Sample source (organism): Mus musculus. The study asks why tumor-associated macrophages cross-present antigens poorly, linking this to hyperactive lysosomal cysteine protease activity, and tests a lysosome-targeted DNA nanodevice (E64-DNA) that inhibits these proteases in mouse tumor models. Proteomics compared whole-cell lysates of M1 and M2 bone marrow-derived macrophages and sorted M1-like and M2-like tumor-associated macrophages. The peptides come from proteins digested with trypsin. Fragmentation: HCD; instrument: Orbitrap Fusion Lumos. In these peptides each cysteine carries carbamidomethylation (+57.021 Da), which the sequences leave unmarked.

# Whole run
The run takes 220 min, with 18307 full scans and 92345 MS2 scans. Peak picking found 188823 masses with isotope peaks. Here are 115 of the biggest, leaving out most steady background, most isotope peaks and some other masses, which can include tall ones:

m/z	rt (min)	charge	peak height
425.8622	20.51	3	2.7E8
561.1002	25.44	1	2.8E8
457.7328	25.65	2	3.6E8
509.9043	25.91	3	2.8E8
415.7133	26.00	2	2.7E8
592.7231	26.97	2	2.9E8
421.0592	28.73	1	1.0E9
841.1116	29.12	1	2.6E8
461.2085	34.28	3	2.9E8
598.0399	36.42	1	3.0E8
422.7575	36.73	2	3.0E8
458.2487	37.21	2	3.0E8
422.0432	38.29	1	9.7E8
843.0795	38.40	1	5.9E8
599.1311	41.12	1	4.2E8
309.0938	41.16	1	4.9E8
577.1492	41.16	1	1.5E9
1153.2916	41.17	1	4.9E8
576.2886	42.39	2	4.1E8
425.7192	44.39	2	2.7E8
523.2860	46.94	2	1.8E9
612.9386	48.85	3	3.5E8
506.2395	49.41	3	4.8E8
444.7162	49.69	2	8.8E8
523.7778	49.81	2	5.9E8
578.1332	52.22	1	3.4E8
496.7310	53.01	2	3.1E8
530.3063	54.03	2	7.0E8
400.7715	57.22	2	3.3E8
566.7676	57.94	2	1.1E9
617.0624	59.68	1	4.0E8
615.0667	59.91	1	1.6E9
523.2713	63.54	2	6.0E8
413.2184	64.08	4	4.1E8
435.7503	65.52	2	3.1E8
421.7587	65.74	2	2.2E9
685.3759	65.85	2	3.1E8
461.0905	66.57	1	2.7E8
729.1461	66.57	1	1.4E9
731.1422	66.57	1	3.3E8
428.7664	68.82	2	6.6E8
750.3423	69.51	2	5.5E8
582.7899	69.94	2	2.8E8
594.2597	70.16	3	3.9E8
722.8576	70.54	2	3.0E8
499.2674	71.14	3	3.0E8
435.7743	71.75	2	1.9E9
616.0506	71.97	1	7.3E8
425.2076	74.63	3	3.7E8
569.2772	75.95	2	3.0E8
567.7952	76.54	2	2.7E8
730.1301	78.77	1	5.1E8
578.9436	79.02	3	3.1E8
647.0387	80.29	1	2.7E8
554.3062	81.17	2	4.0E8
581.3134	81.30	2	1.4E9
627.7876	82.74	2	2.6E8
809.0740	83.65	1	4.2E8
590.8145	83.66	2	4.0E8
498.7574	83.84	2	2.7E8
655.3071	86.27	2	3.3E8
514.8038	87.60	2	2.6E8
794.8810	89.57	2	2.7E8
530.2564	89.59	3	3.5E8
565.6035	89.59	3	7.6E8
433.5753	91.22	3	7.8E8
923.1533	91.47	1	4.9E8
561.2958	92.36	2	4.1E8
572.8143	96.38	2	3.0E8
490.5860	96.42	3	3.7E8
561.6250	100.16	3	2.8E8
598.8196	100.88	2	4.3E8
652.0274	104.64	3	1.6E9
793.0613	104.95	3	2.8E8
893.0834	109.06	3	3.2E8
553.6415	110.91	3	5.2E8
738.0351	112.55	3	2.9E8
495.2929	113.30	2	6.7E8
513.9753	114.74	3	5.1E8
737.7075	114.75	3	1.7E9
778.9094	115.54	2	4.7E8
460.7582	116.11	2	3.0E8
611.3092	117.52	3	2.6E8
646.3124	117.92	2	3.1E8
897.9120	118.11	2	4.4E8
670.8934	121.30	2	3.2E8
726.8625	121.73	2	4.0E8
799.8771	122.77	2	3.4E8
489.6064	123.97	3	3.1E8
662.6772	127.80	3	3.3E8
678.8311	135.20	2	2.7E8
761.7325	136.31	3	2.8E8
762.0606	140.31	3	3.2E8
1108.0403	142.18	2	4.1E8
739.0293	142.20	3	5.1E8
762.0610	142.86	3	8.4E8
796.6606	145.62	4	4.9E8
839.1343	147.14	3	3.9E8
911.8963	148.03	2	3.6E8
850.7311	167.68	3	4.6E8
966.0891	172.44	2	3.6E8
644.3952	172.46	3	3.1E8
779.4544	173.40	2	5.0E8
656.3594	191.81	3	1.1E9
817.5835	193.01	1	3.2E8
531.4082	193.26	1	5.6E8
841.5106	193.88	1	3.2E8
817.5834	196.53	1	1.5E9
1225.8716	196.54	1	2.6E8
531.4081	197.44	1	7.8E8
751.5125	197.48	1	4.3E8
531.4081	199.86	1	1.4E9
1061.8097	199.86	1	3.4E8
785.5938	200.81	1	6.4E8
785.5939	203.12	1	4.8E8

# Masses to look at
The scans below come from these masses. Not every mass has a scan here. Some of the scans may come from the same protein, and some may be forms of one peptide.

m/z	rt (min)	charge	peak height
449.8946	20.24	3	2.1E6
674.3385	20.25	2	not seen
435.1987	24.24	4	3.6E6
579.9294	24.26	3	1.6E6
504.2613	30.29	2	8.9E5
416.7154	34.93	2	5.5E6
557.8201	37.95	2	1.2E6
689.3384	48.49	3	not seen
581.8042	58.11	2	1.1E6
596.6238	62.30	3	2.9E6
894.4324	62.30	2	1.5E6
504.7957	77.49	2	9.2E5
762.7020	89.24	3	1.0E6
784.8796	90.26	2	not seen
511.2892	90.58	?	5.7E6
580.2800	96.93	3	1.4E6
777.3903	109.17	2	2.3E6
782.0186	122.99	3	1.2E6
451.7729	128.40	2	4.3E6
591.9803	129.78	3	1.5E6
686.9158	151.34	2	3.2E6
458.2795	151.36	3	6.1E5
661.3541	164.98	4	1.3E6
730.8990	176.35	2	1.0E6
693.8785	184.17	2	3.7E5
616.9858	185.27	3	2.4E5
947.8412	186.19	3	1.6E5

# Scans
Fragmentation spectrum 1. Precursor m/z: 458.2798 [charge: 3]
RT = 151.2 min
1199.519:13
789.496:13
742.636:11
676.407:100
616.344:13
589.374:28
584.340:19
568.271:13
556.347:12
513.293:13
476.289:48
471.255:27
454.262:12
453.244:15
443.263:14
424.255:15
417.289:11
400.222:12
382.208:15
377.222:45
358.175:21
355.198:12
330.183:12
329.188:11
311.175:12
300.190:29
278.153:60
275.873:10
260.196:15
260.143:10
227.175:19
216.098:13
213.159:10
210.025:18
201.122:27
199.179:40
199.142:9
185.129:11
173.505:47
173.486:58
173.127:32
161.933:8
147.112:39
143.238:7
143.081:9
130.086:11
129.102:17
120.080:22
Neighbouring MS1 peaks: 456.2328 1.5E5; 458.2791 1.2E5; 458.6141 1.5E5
Top hit: ILAASGALSLVVMK - firm, 99%
Source protein: UDP-glucose:glycoprotein glucosyltransferase 1 (Uggt1, Q6P5E4)
What each peak is:
129.102 → y1-H2O+
130.086 → y1-NH3+
143.081 → internal AA
147.112 → y1+
173.127 → internal LS-CO
185.129 → internal LA
199.142 → internal VV
199.179 → a2+
201.122 → internal LS
213.159 → internal LV
216.098 → internal ASG
227.175 → b2+
260.143 → y2-H2O+
278.153 → y2+
300.190 → internal SLV
330.183 → internal VVM
377.222 → y3+
476.289 → y4+
556.347 → a7+
584.340 → b7+
589.374 → y5+
676.407 → y6+
789.496 → y7+

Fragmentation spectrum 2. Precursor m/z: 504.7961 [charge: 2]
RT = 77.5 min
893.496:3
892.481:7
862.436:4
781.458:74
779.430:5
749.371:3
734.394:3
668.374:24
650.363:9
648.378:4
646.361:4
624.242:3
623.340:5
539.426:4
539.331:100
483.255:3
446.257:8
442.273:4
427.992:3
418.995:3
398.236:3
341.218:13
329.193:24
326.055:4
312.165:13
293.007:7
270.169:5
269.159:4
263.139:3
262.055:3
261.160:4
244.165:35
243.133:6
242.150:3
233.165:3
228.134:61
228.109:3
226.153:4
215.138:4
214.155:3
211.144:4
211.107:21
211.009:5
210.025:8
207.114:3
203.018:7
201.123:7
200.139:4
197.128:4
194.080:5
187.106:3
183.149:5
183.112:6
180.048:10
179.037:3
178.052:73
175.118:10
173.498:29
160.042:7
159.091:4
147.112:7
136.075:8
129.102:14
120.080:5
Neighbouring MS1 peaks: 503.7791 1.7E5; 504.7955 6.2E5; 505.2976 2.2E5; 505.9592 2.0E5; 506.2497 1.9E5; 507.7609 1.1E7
Top hit: VQLEPIPGR - firm, 99%
Source protein: Deoxyguanosine kinase, mitochondrial (Dguok, Q9QX60)
What each peak is:
175.118 → y1+
183.149 → internal PI-CO
200.139 → a2+
211.107 → b2-NH3+
211.144 → internal PI
214.155 → internal QL-CO
215.138 → internal LE-CO
228.134 → b2+
242.150 → internal QL
243.133 → internal LE
270.169 → y5++
312.165 → y3-NH3+
329.193 → y3+
341.218 → b3+
442.273 → y4+
446.257 → y8-H2O++
539.331 → y5+
650.363 → y6-H2O+
668.374 → y6+
781.458 → y7+
892.481 → y8-NH3+

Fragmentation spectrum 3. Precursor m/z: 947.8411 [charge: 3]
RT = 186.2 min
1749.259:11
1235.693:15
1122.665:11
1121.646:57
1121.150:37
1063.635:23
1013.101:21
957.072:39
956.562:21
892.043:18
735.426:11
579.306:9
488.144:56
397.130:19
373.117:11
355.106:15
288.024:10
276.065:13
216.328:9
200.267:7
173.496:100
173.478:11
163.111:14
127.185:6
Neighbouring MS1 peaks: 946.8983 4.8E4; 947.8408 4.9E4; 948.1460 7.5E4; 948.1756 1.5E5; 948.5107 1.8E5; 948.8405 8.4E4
Top hit: [Gln->pyro-Glu]-QTCDLDTLESLLLTAADRPKPLLFK - good, 90%
Source protein: UDP-glucose:glycoprotein glucosyltransferase 1 (Uggt1, Q6P5E4)
What each peak is:
355.106 → b3-H2O+
373.117 → b3+
488.144 → b4+
892.043 → y16++
956.562 → y17++
1013.101 → y18++
1063.635 → y19++
1121.150 → y20++
1121.646 → y20++ 13C

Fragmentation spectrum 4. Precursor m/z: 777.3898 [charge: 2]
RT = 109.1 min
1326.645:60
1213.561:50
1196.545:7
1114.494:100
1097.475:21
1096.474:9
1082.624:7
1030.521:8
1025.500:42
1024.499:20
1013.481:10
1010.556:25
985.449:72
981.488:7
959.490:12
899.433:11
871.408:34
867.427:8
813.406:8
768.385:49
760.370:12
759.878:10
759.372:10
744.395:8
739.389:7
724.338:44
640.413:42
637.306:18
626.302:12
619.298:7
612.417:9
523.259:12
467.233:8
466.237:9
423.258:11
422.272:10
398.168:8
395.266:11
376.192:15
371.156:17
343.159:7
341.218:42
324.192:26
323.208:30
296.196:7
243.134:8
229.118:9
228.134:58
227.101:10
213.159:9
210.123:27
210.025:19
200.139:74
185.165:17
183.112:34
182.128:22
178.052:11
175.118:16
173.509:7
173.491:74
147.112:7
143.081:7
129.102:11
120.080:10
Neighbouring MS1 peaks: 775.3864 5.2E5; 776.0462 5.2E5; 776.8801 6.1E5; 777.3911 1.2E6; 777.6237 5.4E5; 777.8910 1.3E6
Top hit: QVLVENFSNFSNR - firm, 99%
Source protein: Thromboxane-A synthase (Tbxas1, P36423)
What each peak is:
120.080 → F immonium
175.118 → y1+
185.165 → internal VL-CO
200.139 → a2+
210.123 → b2-H2O+
213.159 → internal VL
228.134 → b2+
229.118 → internal VE
323.208 → b3-H2O+
324.192 → b3-NH3+
341.218 → b3+
343.159 → internal VEN
376.192 → y3+
422.272 → b4-H2O+
423.258 → b4-NH3+
523.259 → y4+
619.298 → y5-H2O+
637.306 → y5+
724.338 → y6+
768.385 → precursor-H2O++
813.406 → b7-NH3+
871.408 → y7+
985.449 → y8+
1096.474 → y9-H2O+
1097.475 → y9-NH3+
1114.494 → y9+
1196.545 → y10-NH3+
1213.561 → y10+
1326.645 → y11+

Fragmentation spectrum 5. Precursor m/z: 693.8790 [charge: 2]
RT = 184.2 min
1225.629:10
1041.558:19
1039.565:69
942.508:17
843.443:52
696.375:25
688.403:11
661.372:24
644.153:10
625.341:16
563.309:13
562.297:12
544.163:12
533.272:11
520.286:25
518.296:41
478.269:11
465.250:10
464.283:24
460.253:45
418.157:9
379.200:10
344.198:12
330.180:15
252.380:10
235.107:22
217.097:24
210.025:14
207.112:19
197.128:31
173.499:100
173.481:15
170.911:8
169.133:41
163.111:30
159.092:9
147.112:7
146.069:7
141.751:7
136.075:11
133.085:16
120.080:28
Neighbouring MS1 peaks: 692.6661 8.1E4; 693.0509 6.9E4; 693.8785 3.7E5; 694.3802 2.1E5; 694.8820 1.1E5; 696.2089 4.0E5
Top hit: FSLPVFAFVMTK - firm, 99%
Source protein: eEF1A lysine and N-terminal methyltransferase (Mettl13, Q91YR5)
What each peak is:
120.080 → F immonium
147.112 → y1+
169.133 → internal PV-CO
197.128 → internal PV
207.112 → a2+
217.097 → b2-H2O+
235.107 → b2+
330.180 → b3-H2O+
344.198 → internal PVF
379.200 → y3+
465.250 → internal VFAF
478.269 → y4+
520.286 → y9++
625.341 → y5+
661.372 → internal PVFAFV
696.375 → y6+
843.443 → y7+
942.508 → y8+
1039.565 → y9+

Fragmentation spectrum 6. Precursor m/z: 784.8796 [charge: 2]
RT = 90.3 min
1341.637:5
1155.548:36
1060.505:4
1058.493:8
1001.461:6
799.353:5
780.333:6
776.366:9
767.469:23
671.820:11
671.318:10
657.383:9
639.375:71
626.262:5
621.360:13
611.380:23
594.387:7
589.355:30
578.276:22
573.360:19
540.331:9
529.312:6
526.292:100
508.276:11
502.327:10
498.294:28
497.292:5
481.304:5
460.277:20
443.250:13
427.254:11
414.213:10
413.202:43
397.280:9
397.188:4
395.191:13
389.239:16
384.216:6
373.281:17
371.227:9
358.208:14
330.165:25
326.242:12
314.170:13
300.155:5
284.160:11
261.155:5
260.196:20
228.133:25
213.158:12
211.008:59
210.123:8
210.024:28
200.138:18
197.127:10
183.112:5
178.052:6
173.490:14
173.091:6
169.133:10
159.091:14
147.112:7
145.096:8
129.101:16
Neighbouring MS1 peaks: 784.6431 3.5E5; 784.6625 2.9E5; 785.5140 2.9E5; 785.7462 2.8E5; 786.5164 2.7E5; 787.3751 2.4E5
Top hit: QVWPGPQMDTAPNK - firm, 99%
Source protein: Linker for activation of T-cells family member 2 (Lat2, Q9JHL0)
What each peak is:
129.101 → y1-H2O+
147.112 → y1+
159.091 → W immonium
200.138 → a2+
210.123 → b2-H2O+
228.133 → b2+
261.155 → y2+
358.208 → y3+
397.188 → b3-NH3+
414.213 → b3+
578.276 → y11++
671.318 → y12++
671.820 → y12++ 13C
776.366 → y7+
1001.461 → y9+
1058.493 → y10+
1155.548 → y11+
1341.637 → y12+

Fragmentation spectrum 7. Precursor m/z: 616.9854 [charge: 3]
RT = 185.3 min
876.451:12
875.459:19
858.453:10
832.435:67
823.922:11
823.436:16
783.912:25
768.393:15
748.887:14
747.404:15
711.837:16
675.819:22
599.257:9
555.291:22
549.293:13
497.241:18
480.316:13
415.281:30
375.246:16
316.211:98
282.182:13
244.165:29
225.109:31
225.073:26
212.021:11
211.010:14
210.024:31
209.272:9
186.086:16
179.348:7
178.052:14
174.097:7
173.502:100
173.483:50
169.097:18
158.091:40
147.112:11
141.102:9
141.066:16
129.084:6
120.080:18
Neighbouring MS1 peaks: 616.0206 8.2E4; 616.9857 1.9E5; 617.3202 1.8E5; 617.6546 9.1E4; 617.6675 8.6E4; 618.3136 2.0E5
Top hit: no peptide assigned

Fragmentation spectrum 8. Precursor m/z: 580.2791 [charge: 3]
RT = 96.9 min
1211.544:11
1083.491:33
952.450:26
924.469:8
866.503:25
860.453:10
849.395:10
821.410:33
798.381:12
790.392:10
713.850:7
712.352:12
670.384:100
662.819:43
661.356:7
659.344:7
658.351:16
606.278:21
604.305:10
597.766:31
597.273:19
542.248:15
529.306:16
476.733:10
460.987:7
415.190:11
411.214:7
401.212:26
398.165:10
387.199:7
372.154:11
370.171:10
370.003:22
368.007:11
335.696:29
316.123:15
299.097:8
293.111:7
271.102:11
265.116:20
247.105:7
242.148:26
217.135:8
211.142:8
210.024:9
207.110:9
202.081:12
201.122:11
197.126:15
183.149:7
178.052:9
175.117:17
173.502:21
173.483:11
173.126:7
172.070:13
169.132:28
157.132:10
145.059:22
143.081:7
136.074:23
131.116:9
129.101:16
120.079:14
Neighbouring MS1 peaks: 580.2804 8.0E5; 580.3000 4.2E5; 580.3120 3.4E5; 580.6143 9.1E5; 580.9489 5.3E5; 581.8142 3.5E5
Top hit: SGGNVLQMMYEKPER - firm, 99%
Source protein: Deoxycytidine kinase (Dck, P43346)
What each peak is:
136.074 → Y immonium
145.059 → b2+
172.070 → internal GN
175.117 → y1+
202.081 → b3+
242.148 → internal LQ
265.116 → internal YE-CO
293.111 → internal YE
299.097 → b4-NH3+
316.123 → b4+
387.199 → a5+
398.165 → b5-NH3+
401.212 → y3+
415.190 → b5+
476.733 → y7++
529.306 → y4+
542.248 → y8++
597.273 → y9-H2O++
597.766 → y9-NH3++
606.278 → y9++
658.351 → y5+
662.819 → y10++
712.352 → y11++
821.410 → y6+
952.450 → y7+
1083.491 → y8+
1211.544 → y9+

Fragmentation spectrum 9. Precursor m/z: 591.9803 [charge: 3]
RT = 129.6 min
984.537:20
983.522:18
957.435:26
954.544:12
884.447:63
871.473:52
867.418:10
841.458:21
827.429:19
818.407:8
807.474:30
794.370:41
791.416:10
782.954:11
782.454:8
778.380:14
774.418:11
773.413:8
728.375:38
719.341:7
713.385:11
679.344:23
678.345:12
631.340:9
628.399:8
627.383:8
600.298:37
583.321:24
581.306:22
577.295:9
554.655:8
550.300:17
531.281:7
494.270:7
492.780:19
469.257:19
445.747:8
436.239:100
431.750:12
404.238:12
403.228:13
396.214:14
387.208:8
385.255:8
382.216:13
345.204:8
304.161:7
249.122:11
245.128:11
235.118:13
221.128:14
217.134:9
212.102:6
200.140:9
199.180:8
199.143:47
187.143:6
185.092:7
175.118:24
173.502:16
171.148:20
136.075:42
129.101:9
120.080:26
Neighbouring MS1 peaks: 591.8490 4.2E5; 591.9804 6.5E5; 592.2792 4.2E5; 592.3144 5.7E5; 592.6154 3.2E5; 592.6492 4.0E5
Top hit: HPKPSPFVGNLMFFR - firm, 99%
Source protein: Thromboxane-A synthase (Tbxas1, P36423)
What each peak is:
120.080 → F immonium
175.118 → y1+
235.118 → b2+
345.204 → b3-H2O+
387.208 → b7-H2O++
396.214 → b7++
445.747 → b8++
469.257 → y3+
531.281 → b10++
600.298 → y4+
713.385 → y5+
773.413 → b7-H2O+
791.416 → b7+
827.429 → y6+
867.418 → y7-NH3+
884.447 → y7+
983.522 → y8+
Likely co-fragmented peptide: TFVQENVYDEFVER (3+), giving b2+ 249.122, y2+ 304.161, y3+ 403.228, y4+ 550.300, y5+ 679.344, b6+ 719.341, y6+ 794.370, b7+ 818.407, y7+ 957.435

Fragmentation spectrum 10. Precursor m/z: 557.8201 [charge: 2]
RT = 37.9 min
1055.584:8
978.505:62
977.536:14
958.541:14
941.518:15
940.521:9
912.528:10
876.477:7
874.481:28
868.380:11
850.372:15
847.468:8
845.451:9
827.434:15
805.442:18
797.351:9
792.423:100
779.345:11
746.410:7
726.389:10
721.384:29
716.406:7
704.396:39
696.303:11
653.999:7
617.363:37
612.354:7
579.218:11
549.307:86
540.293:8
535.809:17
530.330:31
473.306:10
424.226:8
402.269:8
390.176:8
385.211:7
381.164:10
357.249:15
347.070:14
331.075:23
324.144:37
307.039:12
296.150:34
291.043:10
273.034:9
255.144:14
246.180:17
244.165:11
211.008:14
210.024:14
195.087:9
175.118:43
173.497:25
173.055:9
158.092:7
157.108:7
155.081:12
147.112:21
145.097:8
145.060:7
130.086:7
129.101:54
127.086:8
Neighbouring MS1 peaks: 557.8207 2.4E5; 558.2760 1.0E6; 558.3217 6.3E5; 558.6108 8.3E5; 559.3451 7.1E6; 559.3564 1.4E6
Top hit: RLENVNTLR - firm, 99%
Source protein: NEDD8 ultimate buster 1 (Nub1, P54729)
What each peak is:
157.108 → y1-H2O+
158.092 → y1-NH3+
175.118 → y1+
549.307 → precursor-NH3++
612.354 → b5+
716.406 → y6+
726.389 → b6+
827.434 → b7+
845.451 → y7+
912.528 → a8+
940.521 → b8+
941.518 → y8-NH3+
958.541 → y8+

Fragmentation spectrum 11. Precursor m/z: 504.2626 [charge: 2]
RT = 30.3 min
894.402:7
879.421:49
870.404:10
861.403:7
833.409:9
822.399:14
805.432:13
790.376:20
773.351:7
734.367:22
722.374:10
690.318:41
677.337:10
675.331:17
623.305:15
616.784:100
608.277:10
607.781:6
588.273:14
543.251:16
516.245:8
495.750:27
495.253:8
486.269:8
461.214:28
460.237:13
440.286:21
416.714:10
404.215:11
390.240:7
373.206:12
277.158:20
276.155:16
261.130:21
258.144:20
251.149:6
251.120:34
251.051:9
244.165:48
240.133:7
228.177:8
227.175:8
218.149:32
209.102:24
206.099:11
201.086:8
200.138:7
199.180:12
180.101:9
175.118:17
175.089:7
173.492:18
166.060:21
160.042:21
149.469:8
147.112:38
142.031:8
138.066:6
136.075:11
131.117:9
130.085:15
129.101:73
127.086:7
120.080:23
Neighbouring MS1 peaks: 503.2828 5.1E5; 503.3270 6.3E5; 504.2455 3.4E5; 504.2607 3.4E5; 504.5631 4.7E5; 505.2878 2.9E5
Top hit: KGFGDVGEAK - firm, 99%
Source protein: Ubiquitin-associated protein 2-like (Ubap2l, Q80X50)
What each peak is:
120.080 → F immonium
129.101 → y1-H2O+
130.085 → y1-NH3+
147.112 → y1+
200.138 → y2-H2O+
218.149 → y2+
404.215 → y4+
495.253 → precursor-H2O++
495.750 → precursor-NH3++
675.331 → y7+
773.351 → b8-NH3+
790.376 → b8+
822.399 → y8+
861.403 → b9+
879.421 → y9+

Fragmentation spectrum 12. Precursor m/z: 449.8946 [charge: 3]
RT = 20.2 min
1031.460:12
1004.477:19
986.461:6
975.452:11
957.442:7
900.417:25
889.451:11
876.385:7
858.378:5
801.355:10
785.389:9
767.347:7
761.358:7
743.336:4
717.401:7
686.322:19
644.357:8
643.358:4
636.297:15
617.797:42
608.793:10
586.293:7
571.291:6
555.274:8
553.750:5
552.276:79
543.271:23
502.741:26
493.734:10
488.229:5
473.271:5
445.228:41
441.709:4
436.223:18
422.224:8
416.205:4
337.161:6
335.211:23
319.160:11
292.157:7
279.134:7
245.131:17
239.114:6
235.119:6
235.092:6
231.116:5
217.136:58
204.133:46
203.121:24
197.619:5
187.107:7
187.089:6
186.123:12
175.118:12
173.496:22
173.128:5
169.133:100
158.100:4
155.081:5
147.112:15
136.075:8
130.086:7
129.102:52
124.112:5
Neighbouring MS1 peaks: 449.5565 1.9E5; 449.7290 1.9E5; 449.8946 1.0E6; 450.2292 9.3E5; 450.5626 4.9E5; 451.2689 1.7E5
Top hit: LMVDGDRNKDGK - firm, 99%
Source protein: Plastin-3 (Pls3, Q99K51)
What each peak is:
129.102 → y1-H2O+
130.086 → y1-NH3+
147.112 → y1+
186.123 → y2-H2O+
187.107 → y2-NH3+
203.121 → internal MV-CO
204.133 → y2+
217.136 → a2+
231.116 → internal MV
245.131 → b2+
319.160 → y3+
436.223 → y8-H2O++
445.228 → y8++
493.734 → y9-H2O++
502.741 → y9++
543.271 → y10-H2O++
552.276 → y10++
608.793 → y11-H2O++
617.797 → y11++
717.401 → y6+
889.451 → y8+
986.461 → y9-H2O+
1004.477 → y9+

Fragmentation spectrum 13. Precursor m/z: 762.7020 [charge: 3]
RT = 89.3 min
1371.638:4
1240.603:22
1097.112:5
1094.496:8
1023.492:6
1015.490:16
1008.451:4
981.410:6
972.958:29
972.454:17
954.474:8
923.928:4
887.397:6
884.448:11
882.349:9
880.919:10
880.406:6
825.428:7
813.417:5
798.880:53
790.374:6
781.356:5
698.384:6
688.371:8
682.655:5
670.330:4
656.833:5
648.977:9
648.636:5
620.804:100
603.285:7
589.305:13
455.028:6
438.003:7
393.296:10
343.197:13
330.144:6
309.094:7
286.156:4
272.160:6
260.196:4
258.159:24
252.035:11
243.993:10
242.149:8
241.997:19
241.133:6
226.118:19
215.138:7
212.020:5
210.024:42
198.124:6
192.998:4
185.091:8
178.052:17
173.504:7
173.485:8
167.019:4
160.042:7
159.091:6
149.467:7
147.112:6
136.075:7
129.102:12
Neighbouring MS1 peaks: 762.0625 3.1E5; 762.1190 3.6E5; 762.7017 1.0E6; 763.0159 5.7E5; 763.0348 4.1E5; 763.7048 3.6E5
Top hit: AGITPSYPQGSSWEHVSNNVR - firm, 99%
Source protein: Tectonin beta-propeller repeat-containing protein 1 (Tecpr1, Q80VP0)
What each peak is:
136.075 → Y immonium
159.091 → W immonium
242.149 → b3+
272.160 → internal GIT
343.197 → b4+
589.305 → y5+
688.371 → y6+
790.374 → y14-NH3++
798.880 → y14++
825.428 → y7+
880.406 → y15++
923.928 → y16++
954.474 → y8+
972.454 → y17++
972.958 → y17++ 13C
1371.638 → y12+

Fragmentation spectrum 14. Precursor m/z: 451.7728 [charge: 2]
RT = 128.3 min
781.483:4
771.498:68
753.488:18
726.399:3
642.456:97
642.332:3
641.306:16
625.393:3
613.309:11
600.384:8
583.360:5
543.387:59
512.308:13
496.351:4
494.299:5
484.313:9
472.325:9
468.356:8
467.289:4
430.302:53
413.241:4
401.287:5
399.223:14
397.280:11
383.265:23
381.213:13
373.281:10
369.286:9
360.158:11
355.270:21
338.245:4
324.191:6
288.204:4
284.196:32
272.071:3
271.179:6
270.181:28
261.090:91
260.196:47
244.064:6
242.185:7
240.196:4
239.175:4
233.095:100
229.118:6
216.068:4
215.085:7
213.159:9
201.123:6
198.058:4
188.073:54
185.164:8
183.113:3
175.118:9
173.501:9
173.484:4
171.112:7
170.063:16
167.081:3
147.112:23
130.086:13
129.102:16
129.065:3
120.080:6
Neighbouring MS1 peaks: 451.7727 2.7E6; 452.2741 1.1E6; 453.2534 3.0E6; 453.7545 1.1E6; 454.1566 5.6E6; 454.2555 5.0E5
Top hit: MEVLGLLK - firm, 99%
Source protein: Thromboxane-A synthase (Tbxas1, P36423)
What each peak is:
129.102 → y1-H2O+
130.086 → y1-NH3+
147.112 → y1+
171.112 → internal LG
185.164 → internal VL-CO
201.123 → internal EV-CO
213.159 → internal VL
229.118 → internal EV
233.095 → a2+
242.185 → y2-H2O+
260.196 → y2+
261.090 → b2+
270.181 → internal VLG
284.196 → internal LGL
355.270 → y3-H2O+
360.158 → b3+
373.281 → y3+
383.265 → internal VLGL
397.280 → internal LGLL
399.223 → internal EVLG
430.302 → y4+
543.387 → y5+
642.456 → y6+
753.488 → y7-H2O+
771.498 → y7+

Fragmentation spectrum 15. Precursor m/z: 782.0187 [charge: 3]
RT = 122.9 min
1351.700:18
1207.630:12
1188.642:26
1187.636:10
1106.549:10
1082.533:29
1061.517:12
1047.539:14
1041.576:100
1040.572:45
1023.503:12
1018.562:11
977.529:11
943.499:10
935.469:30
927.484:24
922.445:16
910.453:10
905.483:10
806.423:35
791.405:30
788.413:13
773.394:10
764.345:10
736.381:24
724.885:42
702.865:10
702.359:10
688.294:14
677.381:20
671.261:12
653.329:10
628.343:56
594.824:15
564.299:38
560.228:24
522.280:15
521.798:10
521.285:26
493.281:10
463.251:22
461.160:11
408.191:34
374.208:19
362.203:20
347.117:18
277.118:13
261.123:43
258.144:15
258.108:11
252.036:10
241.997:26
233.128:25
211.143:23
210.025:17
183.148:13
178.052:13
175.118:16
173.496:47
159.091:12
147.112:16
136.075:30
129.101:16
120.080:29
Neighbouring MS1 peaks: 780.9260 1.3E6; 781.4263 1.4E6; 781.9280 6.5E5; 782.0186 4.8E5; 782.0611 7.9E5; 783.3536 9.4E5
Top hit: WCNVQSTQEEFEELTTSQK - firm, 99%
Source protein: Deoxycytidine kinase (Dck, P43346)
What each peak is:
120.080 → F immonium
129.101 → y1-H2O+
147.112 → y1+
159.091 → W immonium
258.144 → y2-NH3+
347.117 → b2+
362.203 → y3+
461.160 → b3+
463.251 → y4+
560.228 → b4+
564.299 → y5+
671.261 → b5-NH3+
677.381 → y6+
688.294 → b5+
788.413 → y7-H2O+
806.423 → y7+
935.469 → y8+
1082.533 → y9+

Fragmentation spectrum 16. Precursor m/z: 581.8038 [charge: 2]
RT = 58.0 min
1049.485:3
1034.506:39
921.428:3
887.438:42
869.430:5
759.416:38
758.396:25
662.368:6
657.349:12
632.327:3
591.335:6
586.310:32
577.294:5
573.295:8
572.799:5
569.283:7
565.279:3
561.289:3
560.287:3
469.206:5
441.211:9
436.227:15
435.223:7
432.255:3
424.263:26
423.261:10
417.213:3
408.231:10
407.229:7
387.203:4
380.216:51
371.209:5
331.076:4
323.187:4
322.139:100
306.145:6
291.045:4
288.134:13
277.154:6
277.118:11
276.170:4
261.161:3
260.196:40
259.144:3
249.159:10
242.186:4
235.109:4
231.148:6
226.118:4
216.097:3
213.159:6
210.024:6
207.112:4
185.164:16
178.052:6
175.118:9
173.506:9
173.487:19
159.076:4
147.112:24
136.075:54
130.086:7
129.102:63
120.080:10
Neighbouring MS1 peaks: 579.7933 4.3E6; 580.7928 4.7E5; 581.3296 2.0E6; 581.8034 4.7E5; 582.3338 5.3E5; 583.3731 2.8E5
Top hit: KFETAPGAWR - firm, 99%
Source protein: Ubiquitin-associated protein 2-like (Ubap2l, Q80X50)
What each peak is:
120.080 → F immonium
175.118 → y1+
226.118 → internal APG
259.144 → b2-NH3+
276.170 → b2+
387.203 → b3-H2O+
435.223 → y8-H2O++
569.283 → y5-NH3+
572.799 → precursor-H2O++
573.295 → precursor-NH3++
577.294 → b5+
586.310 → y5+
657.349 → y6+
758.396 → y7+
869.430 → y8-H2O+
887.438 → y8+
1034.506 → y9+

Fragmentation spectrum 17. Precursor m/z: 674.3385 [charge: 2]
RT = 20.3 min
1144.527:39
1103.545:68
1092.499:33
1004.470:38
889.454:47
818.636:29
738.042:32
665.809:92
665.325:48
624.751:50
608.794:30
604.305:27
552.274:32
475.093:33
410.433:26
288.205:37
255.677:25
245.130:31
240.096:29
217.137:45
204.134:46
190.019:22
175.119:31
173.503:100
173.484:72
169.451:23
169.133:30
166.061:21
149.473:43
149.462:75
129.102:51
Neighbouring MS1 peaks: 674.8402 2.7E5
The same neutral mass as scan 12, in a different charge state and at about the same time. Recurring here: that scan's b2+, y2+, y8+, y9+ and y10++.
Top hit: LMVDGDRNKDGK - good, 90%
Source protein: Plastin-3 (Pls3, Q99K51)
What each peak is:
129.102 → y1-H2O+
204.134 → y2+
217.137 → a2+
245.130 → b2+
552.274 → y10++
608.794 → y11-H2O++
665.325 → precursor-H2O++
889.454 → y8+
1004.470 → y9+
1103.545 → y10+
1144.527 → b10+

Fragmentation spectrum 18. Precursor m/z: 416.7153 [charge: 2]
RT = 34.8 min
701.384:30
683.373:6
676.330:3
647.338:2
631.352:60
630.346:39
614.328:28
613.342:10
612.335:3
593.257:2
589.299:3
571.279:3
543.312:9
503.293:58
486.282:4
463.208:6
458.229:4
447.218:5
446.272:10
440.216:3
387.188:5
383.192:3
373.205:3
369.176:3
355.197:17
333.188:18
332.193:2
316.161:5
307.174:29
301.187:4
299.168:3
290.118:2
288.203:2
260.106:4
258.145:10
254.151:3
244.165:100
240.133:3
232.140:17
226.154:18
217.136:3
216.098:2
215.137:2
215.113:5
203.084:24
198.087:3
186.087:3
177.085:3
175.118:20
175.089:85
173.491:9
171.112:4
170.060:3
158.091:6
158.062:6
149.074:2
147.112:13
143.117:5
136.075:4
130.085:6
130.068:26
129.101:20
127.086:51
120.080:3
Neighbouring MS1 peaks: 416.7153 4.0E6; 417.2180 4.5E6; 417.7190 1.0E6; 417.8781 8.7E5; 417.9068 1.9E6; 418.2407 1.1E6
Top hit: MASGLEPK - firm, 99%
Source protein: Thromboxane-A synthase (Tbxas1, P36423)
What each peak is:
129.101 → y1-H2O+
130.085 → y1-NH3+
147.112 → y1+
175.089 → a2+
198.087 → internal ASG-H2O
203.084 → b2+
216.098 → internal ASG
226.154 → y2-H2O+
240.133 → internal SGL-H2O
244.165 → y2+
258.145 → internal SGL
290.118 → b3+
355.197 → y3-H2O+
373.205 → y3+
387.188 → internal SGLE
543.312 → y5+
612.335 → y6-H2O+
630.346 → y6+
683.373 → y7-H2O+
701.384 → y7+
Likely co-fragmented peptide: AMQGLTGR (2+), giving y1+ 175.118, y2+ 232.140, y3+ 333.188, y4+ 446.272, y5+ 503.293, y6+ 631.352

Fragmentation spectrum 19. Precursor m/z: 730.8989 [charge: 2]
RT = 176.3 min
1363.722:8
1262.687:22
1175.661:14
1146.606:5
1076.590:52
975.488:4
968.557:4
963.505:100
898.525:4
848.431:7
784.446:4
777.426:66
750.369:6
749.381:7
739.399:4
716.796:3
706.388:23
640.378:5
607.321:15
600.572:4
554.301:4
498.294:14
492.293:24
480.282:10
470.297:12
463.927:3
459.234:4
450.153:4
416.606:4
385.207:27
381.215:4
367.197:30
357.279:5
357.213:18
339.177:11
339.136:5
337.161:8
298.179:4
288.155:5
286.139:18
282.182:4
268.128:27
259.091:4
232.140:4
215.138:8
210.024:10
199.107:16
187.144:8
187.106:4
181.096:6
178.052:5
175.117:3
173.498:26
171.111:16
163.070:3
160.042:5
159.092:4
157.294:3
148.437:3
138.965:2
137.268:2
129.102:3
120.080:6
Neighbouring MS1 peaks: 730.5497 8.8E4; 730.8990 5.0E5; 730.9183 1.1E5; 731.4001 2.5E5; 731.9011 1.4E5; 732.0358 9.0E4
Top hit: PTSVLWAVDLFGR - firm, 99%
Source protein: Tectonin beta-propeller repeat-containing protein 1 (Tecpr1, Q80VP0)
What each peak is:
120.080 → F immonium
159.092 → W immonium
171.111 → a2+
175.117 → y1+
181.096 → b2-H2O+
187.106 → internal SV
199.107 → b2+
232.140 → y2+
268.128 → b3-H2O+
286.139 → b3+
288.155 → internal TSV
357.213 → a4+
367.197 → b4-H2O+
385.207 → b4+
470.297 → a5+
480.282 → b5-H2O+
492.293 → y4+
498.294 → b5+
607.321 → y5+
706.388 → y6+
777.426 → y7+
963.505 → y8+
1076.590 → y9+
1175.661 → y10+
1262.687 → y11+
1363.722 → y12+

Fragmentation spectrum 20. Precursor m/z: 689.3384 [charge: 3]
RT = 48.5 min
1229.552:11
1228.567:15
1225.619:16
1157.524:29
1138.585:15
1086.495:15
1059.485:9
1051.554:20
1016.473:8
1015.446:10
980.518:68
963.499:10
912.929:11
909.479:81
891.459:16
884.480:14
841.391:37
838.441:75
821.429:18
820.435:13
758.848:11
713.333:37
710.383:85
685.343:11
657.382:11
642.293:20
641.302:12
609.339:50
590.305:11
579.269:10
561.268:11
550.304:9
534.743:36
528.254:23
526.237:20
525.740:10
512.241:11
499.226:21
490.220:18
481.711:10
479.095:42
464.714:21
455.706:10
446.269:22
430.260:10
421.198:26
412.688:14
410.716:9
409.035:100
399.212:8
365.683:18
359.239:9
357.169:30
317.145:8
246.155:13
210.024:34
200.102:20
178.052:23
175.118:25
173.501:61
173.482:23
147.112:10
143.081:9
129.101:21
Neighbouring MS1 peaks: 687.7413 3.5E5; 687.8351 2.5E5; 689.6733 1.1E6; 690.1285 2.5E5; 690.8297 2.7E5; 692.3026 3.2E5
Top hit: NRQENAQSSAAAQTYSLAR - firm, 99%
Source protein: Linker for activation of T-cells family member 2 (Lat2, Q9JHL0)
What each peak is:
143.081 → internal AA
175.118 → y1+
200.102 → internal AQ
246.155 → y2+
317.145 → internal SSAA
357.169 → b6++
359.239 → y3+
399.212 → b3+
410.716 → y7-H2O++
412.688 → b7-NH3++
421.198 → b7++
446.269 → y4+
455.706 → b8-H2O++
464.714 → b8++
499.226 → b9-H2O++
528.254 → b4+
534.743 → b10-H2O++
579.269 → b11++
609.339 → y5+
642.293 → b5+
710.383 → y6+
713.333 → b6+
820.435 → y7-H2O+
838.441 → y7+
841.391 → b7+
891.459 → y8-H2O+
909.479 → y8+
963.499 → y9-NH3+
980.518 → y9+
1015.446 → b9+
1051.554 → y10+
1086.495 → b10+
1138.585 → y11+
1157.524 → b11+
1225.619 → y12+
1228.567 → b12+

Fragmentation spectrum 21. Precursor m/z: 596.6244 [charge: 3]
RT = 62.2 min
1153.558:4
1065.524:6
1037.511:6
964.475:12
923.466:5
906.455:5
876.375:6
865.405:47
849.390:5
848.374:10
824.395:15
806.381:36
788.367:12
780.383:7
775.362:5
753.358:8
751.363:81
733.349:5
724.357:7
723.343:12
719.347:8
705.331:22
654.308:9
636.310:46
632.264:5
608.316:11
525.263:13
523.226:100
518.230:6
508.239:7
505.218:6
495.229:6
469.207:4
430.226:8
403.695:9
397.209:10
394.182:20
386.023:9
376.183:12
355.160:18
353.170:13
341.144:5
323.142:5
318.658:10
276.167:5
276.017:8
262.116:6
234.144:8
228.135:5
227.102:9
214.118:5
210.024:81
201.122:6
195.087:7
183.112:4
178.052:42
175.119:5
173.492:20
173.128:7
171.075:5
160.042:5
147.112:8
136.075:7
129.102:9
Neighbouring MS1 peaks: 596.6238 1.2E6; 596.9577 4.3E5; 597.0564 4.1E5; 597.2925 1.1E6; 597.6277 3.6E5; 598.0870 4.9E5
Top hit: HGAGAEISTVNPEQYSK - firm, 99%
Source protein: Phosphatidylinositol 5-phosphate 4-kinase type-2 alpha (Pip4k2a, O70172) (or a close relative)
What each peak is:
129.102 → y1-H2O+
136.075 → Y immonium
147.112 → y1+
173.128 → internal IS-CO
183.112 → internal IS-H2O
195.087 → b2+
201.122 → internal IS
214.118 → internal VN
227.102 → internal PE
234.144 → y2+
262.116 → b6++
318.658 → b7++
323.142 → b4+
341.144 → internal NPE
353.170 → b8-H2O++
355.160 → internal PEQ
376.183 → y6++
394.182 → b5+
397.209 → y3+
403.695 → b9-H2O++
469.207 → internal NPEQ
495.229 → a6+
505.218 → b6-H2O+
508.239 → y4-NH3+
523.226 → b6+
525.263 → y4+
608.316 → a7+
636.310 → b7+
654.308 → y5+
705.331 → b8-H2O+
723.343 → b8+
724.357 → y13-H2O++
733.349 → y13++
751.363 → y6+
753.358 → y14-NH3++
806.381 → b9-H2O+
824.395 → b9+
848.374 → y7-NH3+
865.405 → y7+
923.466 → b10+
964.475 → y8+
1037.511 → b11+
1065.524 → y9+

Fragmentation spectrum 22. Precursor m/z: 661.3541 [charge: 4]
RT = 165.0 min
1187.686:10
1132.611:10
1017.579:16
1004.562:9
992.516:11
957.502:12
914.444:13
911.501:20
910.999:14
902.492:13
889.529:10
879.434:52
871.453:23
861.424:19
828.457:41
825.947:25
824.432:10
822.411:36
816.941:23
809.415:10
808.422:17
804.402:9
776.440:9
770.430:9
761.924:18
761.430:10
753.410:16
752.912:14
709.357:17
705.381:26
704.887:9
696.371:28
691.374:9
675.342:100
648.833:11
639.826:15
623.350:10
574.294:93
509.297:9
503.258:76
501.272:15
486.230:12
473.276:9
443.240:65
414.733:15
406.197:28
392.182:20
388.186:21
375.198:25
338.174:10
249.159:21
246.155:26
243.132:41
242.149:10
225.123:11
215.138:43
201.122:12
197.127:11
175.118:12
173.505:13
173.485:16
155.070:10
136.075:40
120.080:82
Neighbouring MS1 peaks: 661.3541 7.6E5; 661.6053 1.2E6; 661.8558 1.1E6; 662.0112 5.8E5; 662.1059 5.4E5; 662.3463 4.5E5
Top hit: ELYIDPSKVHNLLQLGFTAQEAR - firm, 99%
Source protein: NEDD8 ultimate buster 1 (Nub1, P54729)
What each peak is:
120.080 → F immonium
136.075 → Y immonium
175.118 → y1+
215.138 → a2+
225.123 → b2-H2O+
242.149 → internal LQ
243.132 → b2+
246.155 → y2+
338.174 → y6++
375.198 → y3+
388.186 → b3-H2O+
392.182 → internal YID
406.197 → b3+
486.230 → y4-NH3+
501.272 → b4-H2O+
503.258 → y4+
574.294 → y5+
639.826 → b11-H2O++
648.833 → b11++
675.342 → y6+
696.371 → b12-H2O++
705.381 → b12++
752.912 → b13-H2O++
753.410 → b13-NH3++
761.924 → b13++
804.402 → y7-H2O+
816.941 → b14-H2O++
822.411 → y7+
825.947 → b14++
861.424 → y8-H2O+
879.434 → y8+
902.492 → b16-NH3++
910.999 → b16++
911.501 → b16++ 13C
992.516 → y9+

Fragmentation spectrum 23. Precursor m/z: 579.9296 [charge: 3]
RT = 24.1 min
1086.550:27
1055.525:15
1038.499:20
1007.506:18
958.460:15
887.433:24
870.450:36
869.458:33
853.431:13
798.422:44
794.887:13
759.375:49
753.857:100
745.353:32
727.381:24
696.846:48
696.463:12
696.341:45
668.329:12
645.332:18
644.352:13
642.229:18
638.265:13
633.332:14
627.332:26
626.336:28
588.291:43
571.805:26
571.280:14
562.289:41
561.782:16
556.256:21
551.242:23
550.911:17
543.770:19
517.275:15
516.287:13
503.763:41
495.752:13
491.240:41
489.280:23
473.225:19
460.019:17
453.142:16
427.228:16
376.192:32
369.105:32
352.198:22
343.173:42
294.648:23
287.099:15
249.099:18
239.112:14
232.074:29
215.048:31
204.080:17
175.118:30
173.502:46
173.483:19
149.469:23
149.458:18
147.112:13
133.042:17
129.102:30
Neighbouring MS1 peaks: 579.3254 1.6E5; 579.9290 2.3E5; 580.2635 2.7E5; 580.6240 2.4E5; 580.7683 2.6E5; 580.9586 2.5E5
Top hit: ACDGNVDHAATHISNR - firm, 99%
Source protein: NEDD8 ultimate buster 1 (Nub1, P54729)
What each peak is:
133.042 → C(cam) immonium
175.118 → y1+
204.080 → a2+
232.074 → b2+
287.099 → internal DGN
352.198 → internal THI
376.192 → y3+
489.280 → y4+
503.763 → y9++
626.336 → y5+
696.341 → y13++
696.846 → y13++ 13C
727.381 → y6+
745.353 → y14-NH3++
753.857 → y14++
798.422 → y7+
869.458 → y8+

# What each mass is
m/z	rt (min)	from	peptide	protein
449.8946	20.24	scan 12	LMVDGDRNKDGK	Pls3
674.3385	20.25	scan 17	LMVDGDRNKDGK	Pls3
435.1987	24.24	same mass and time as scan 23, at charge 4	ACDGNVDHAATHISNR	Nub1
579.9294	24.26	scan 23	ACDGNVDHAATHISNR	Nub1
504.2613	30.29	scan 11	KGFGDVGEAK	Ubap2l
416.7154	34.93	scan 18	MASGLEPK	Tbxas1
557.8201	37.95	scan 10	RLENVNTLR	Nub1
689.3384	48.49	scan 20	NRQENAQSSAAAQTYSLAR	Lat2
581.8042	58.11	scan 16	KFETAPGAWR	Ubap2l
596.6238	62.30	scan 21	HGAGAEISTVNPEQYSK	Pip4k2a (or a close relative)
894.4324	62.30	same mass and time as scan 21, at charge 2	HGAGAEISTVNPEQYSK	Pip4k2a (or a close relative)
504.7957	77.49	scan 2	VQLEPIPGR	Dguok
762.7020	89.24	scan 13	AGITPSYPQGSSWEHVSNNVR	Tecpr1
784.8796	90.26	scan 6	QVWPGPQMDTAPNK	Lat2
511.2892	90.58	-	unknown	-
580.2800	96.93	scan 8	SGGNVLQMMYEKPER	Dck
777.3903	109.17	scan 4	QVLVENFSNFSNR	Tbxas1
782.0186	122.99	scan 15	WCNVQSTQEEFEELTTSQK	Dck
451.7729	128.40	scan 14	MEVLGLLK	Tbxas1
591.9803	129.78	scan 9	HPKPSPFVGNLMFFR	Tbxas1
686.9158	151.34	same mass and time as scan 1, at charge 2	ILAASGALSLVVMK	Uggt1
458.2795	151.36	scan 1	ILAASGALSLVVMK	Uggt1
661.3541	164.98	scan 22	ELYIDPSKVHNLLQLGFTAQEAR	Nub1
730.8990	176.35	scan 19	PTSVLWAVDLFGR	Tecpr1
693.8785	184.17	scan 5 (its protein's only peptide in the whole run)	FSLPVFAFVMTK	Mettl13 (rests on one peptide)
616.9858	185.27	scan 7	unknown	-
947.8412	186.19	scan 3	[Gln->pyro-Glu]-QTCDLDTLESLLLTAADRPKPLLFK	Uggt1

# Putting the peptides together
- Scans 1 and 3: 2 peptides of UDP-glucose:glycoprotein glucosyltransferase 1 (Uggt1, Q6P5E4). These scans cover residues 157-181 and 334-347 of its 1551 residues.
- Scans 4, 9, 14 and 18: 4 peptides of Thromboxane-A synthase (Tbxas1, P36423). These scans cover residues 1-8, 46-60 and 98-118 of its 533 residues.
- Scans 6 and 20: 2 peptides of Linker for activation of T-cells family member 2 (Lat2, Q9JHL0). These scans cover residues 45-77 of its 203 residues.
- Scans 8 and 15: 2 peptides of Deoxycytidine kinase (Dck, P43346). These scans cover residues 58-91 of its 260 residues.
- Scans 10, 22 and 23: 3 peptides of NEDD8 ultimate buster 1 (Nub1, P54729). These scans cover residues 371-393, 398-413 and 431-439 of its 614 residues.
- Scans 11 and 16: 2 peptides of Ubiquitin-associated protein 2-like (Ubap2l, Q80X50). These scans cover residues 249-258 and 364-373 of its 1107 residues.
- Scans 13 and 19: 2 peptides of Tectonin beta-propeller repeat-containing protein 1 (Tecpr1, Q80VP0). These scans cover residues 2-14 and 1064-1084 of its 1166 residues.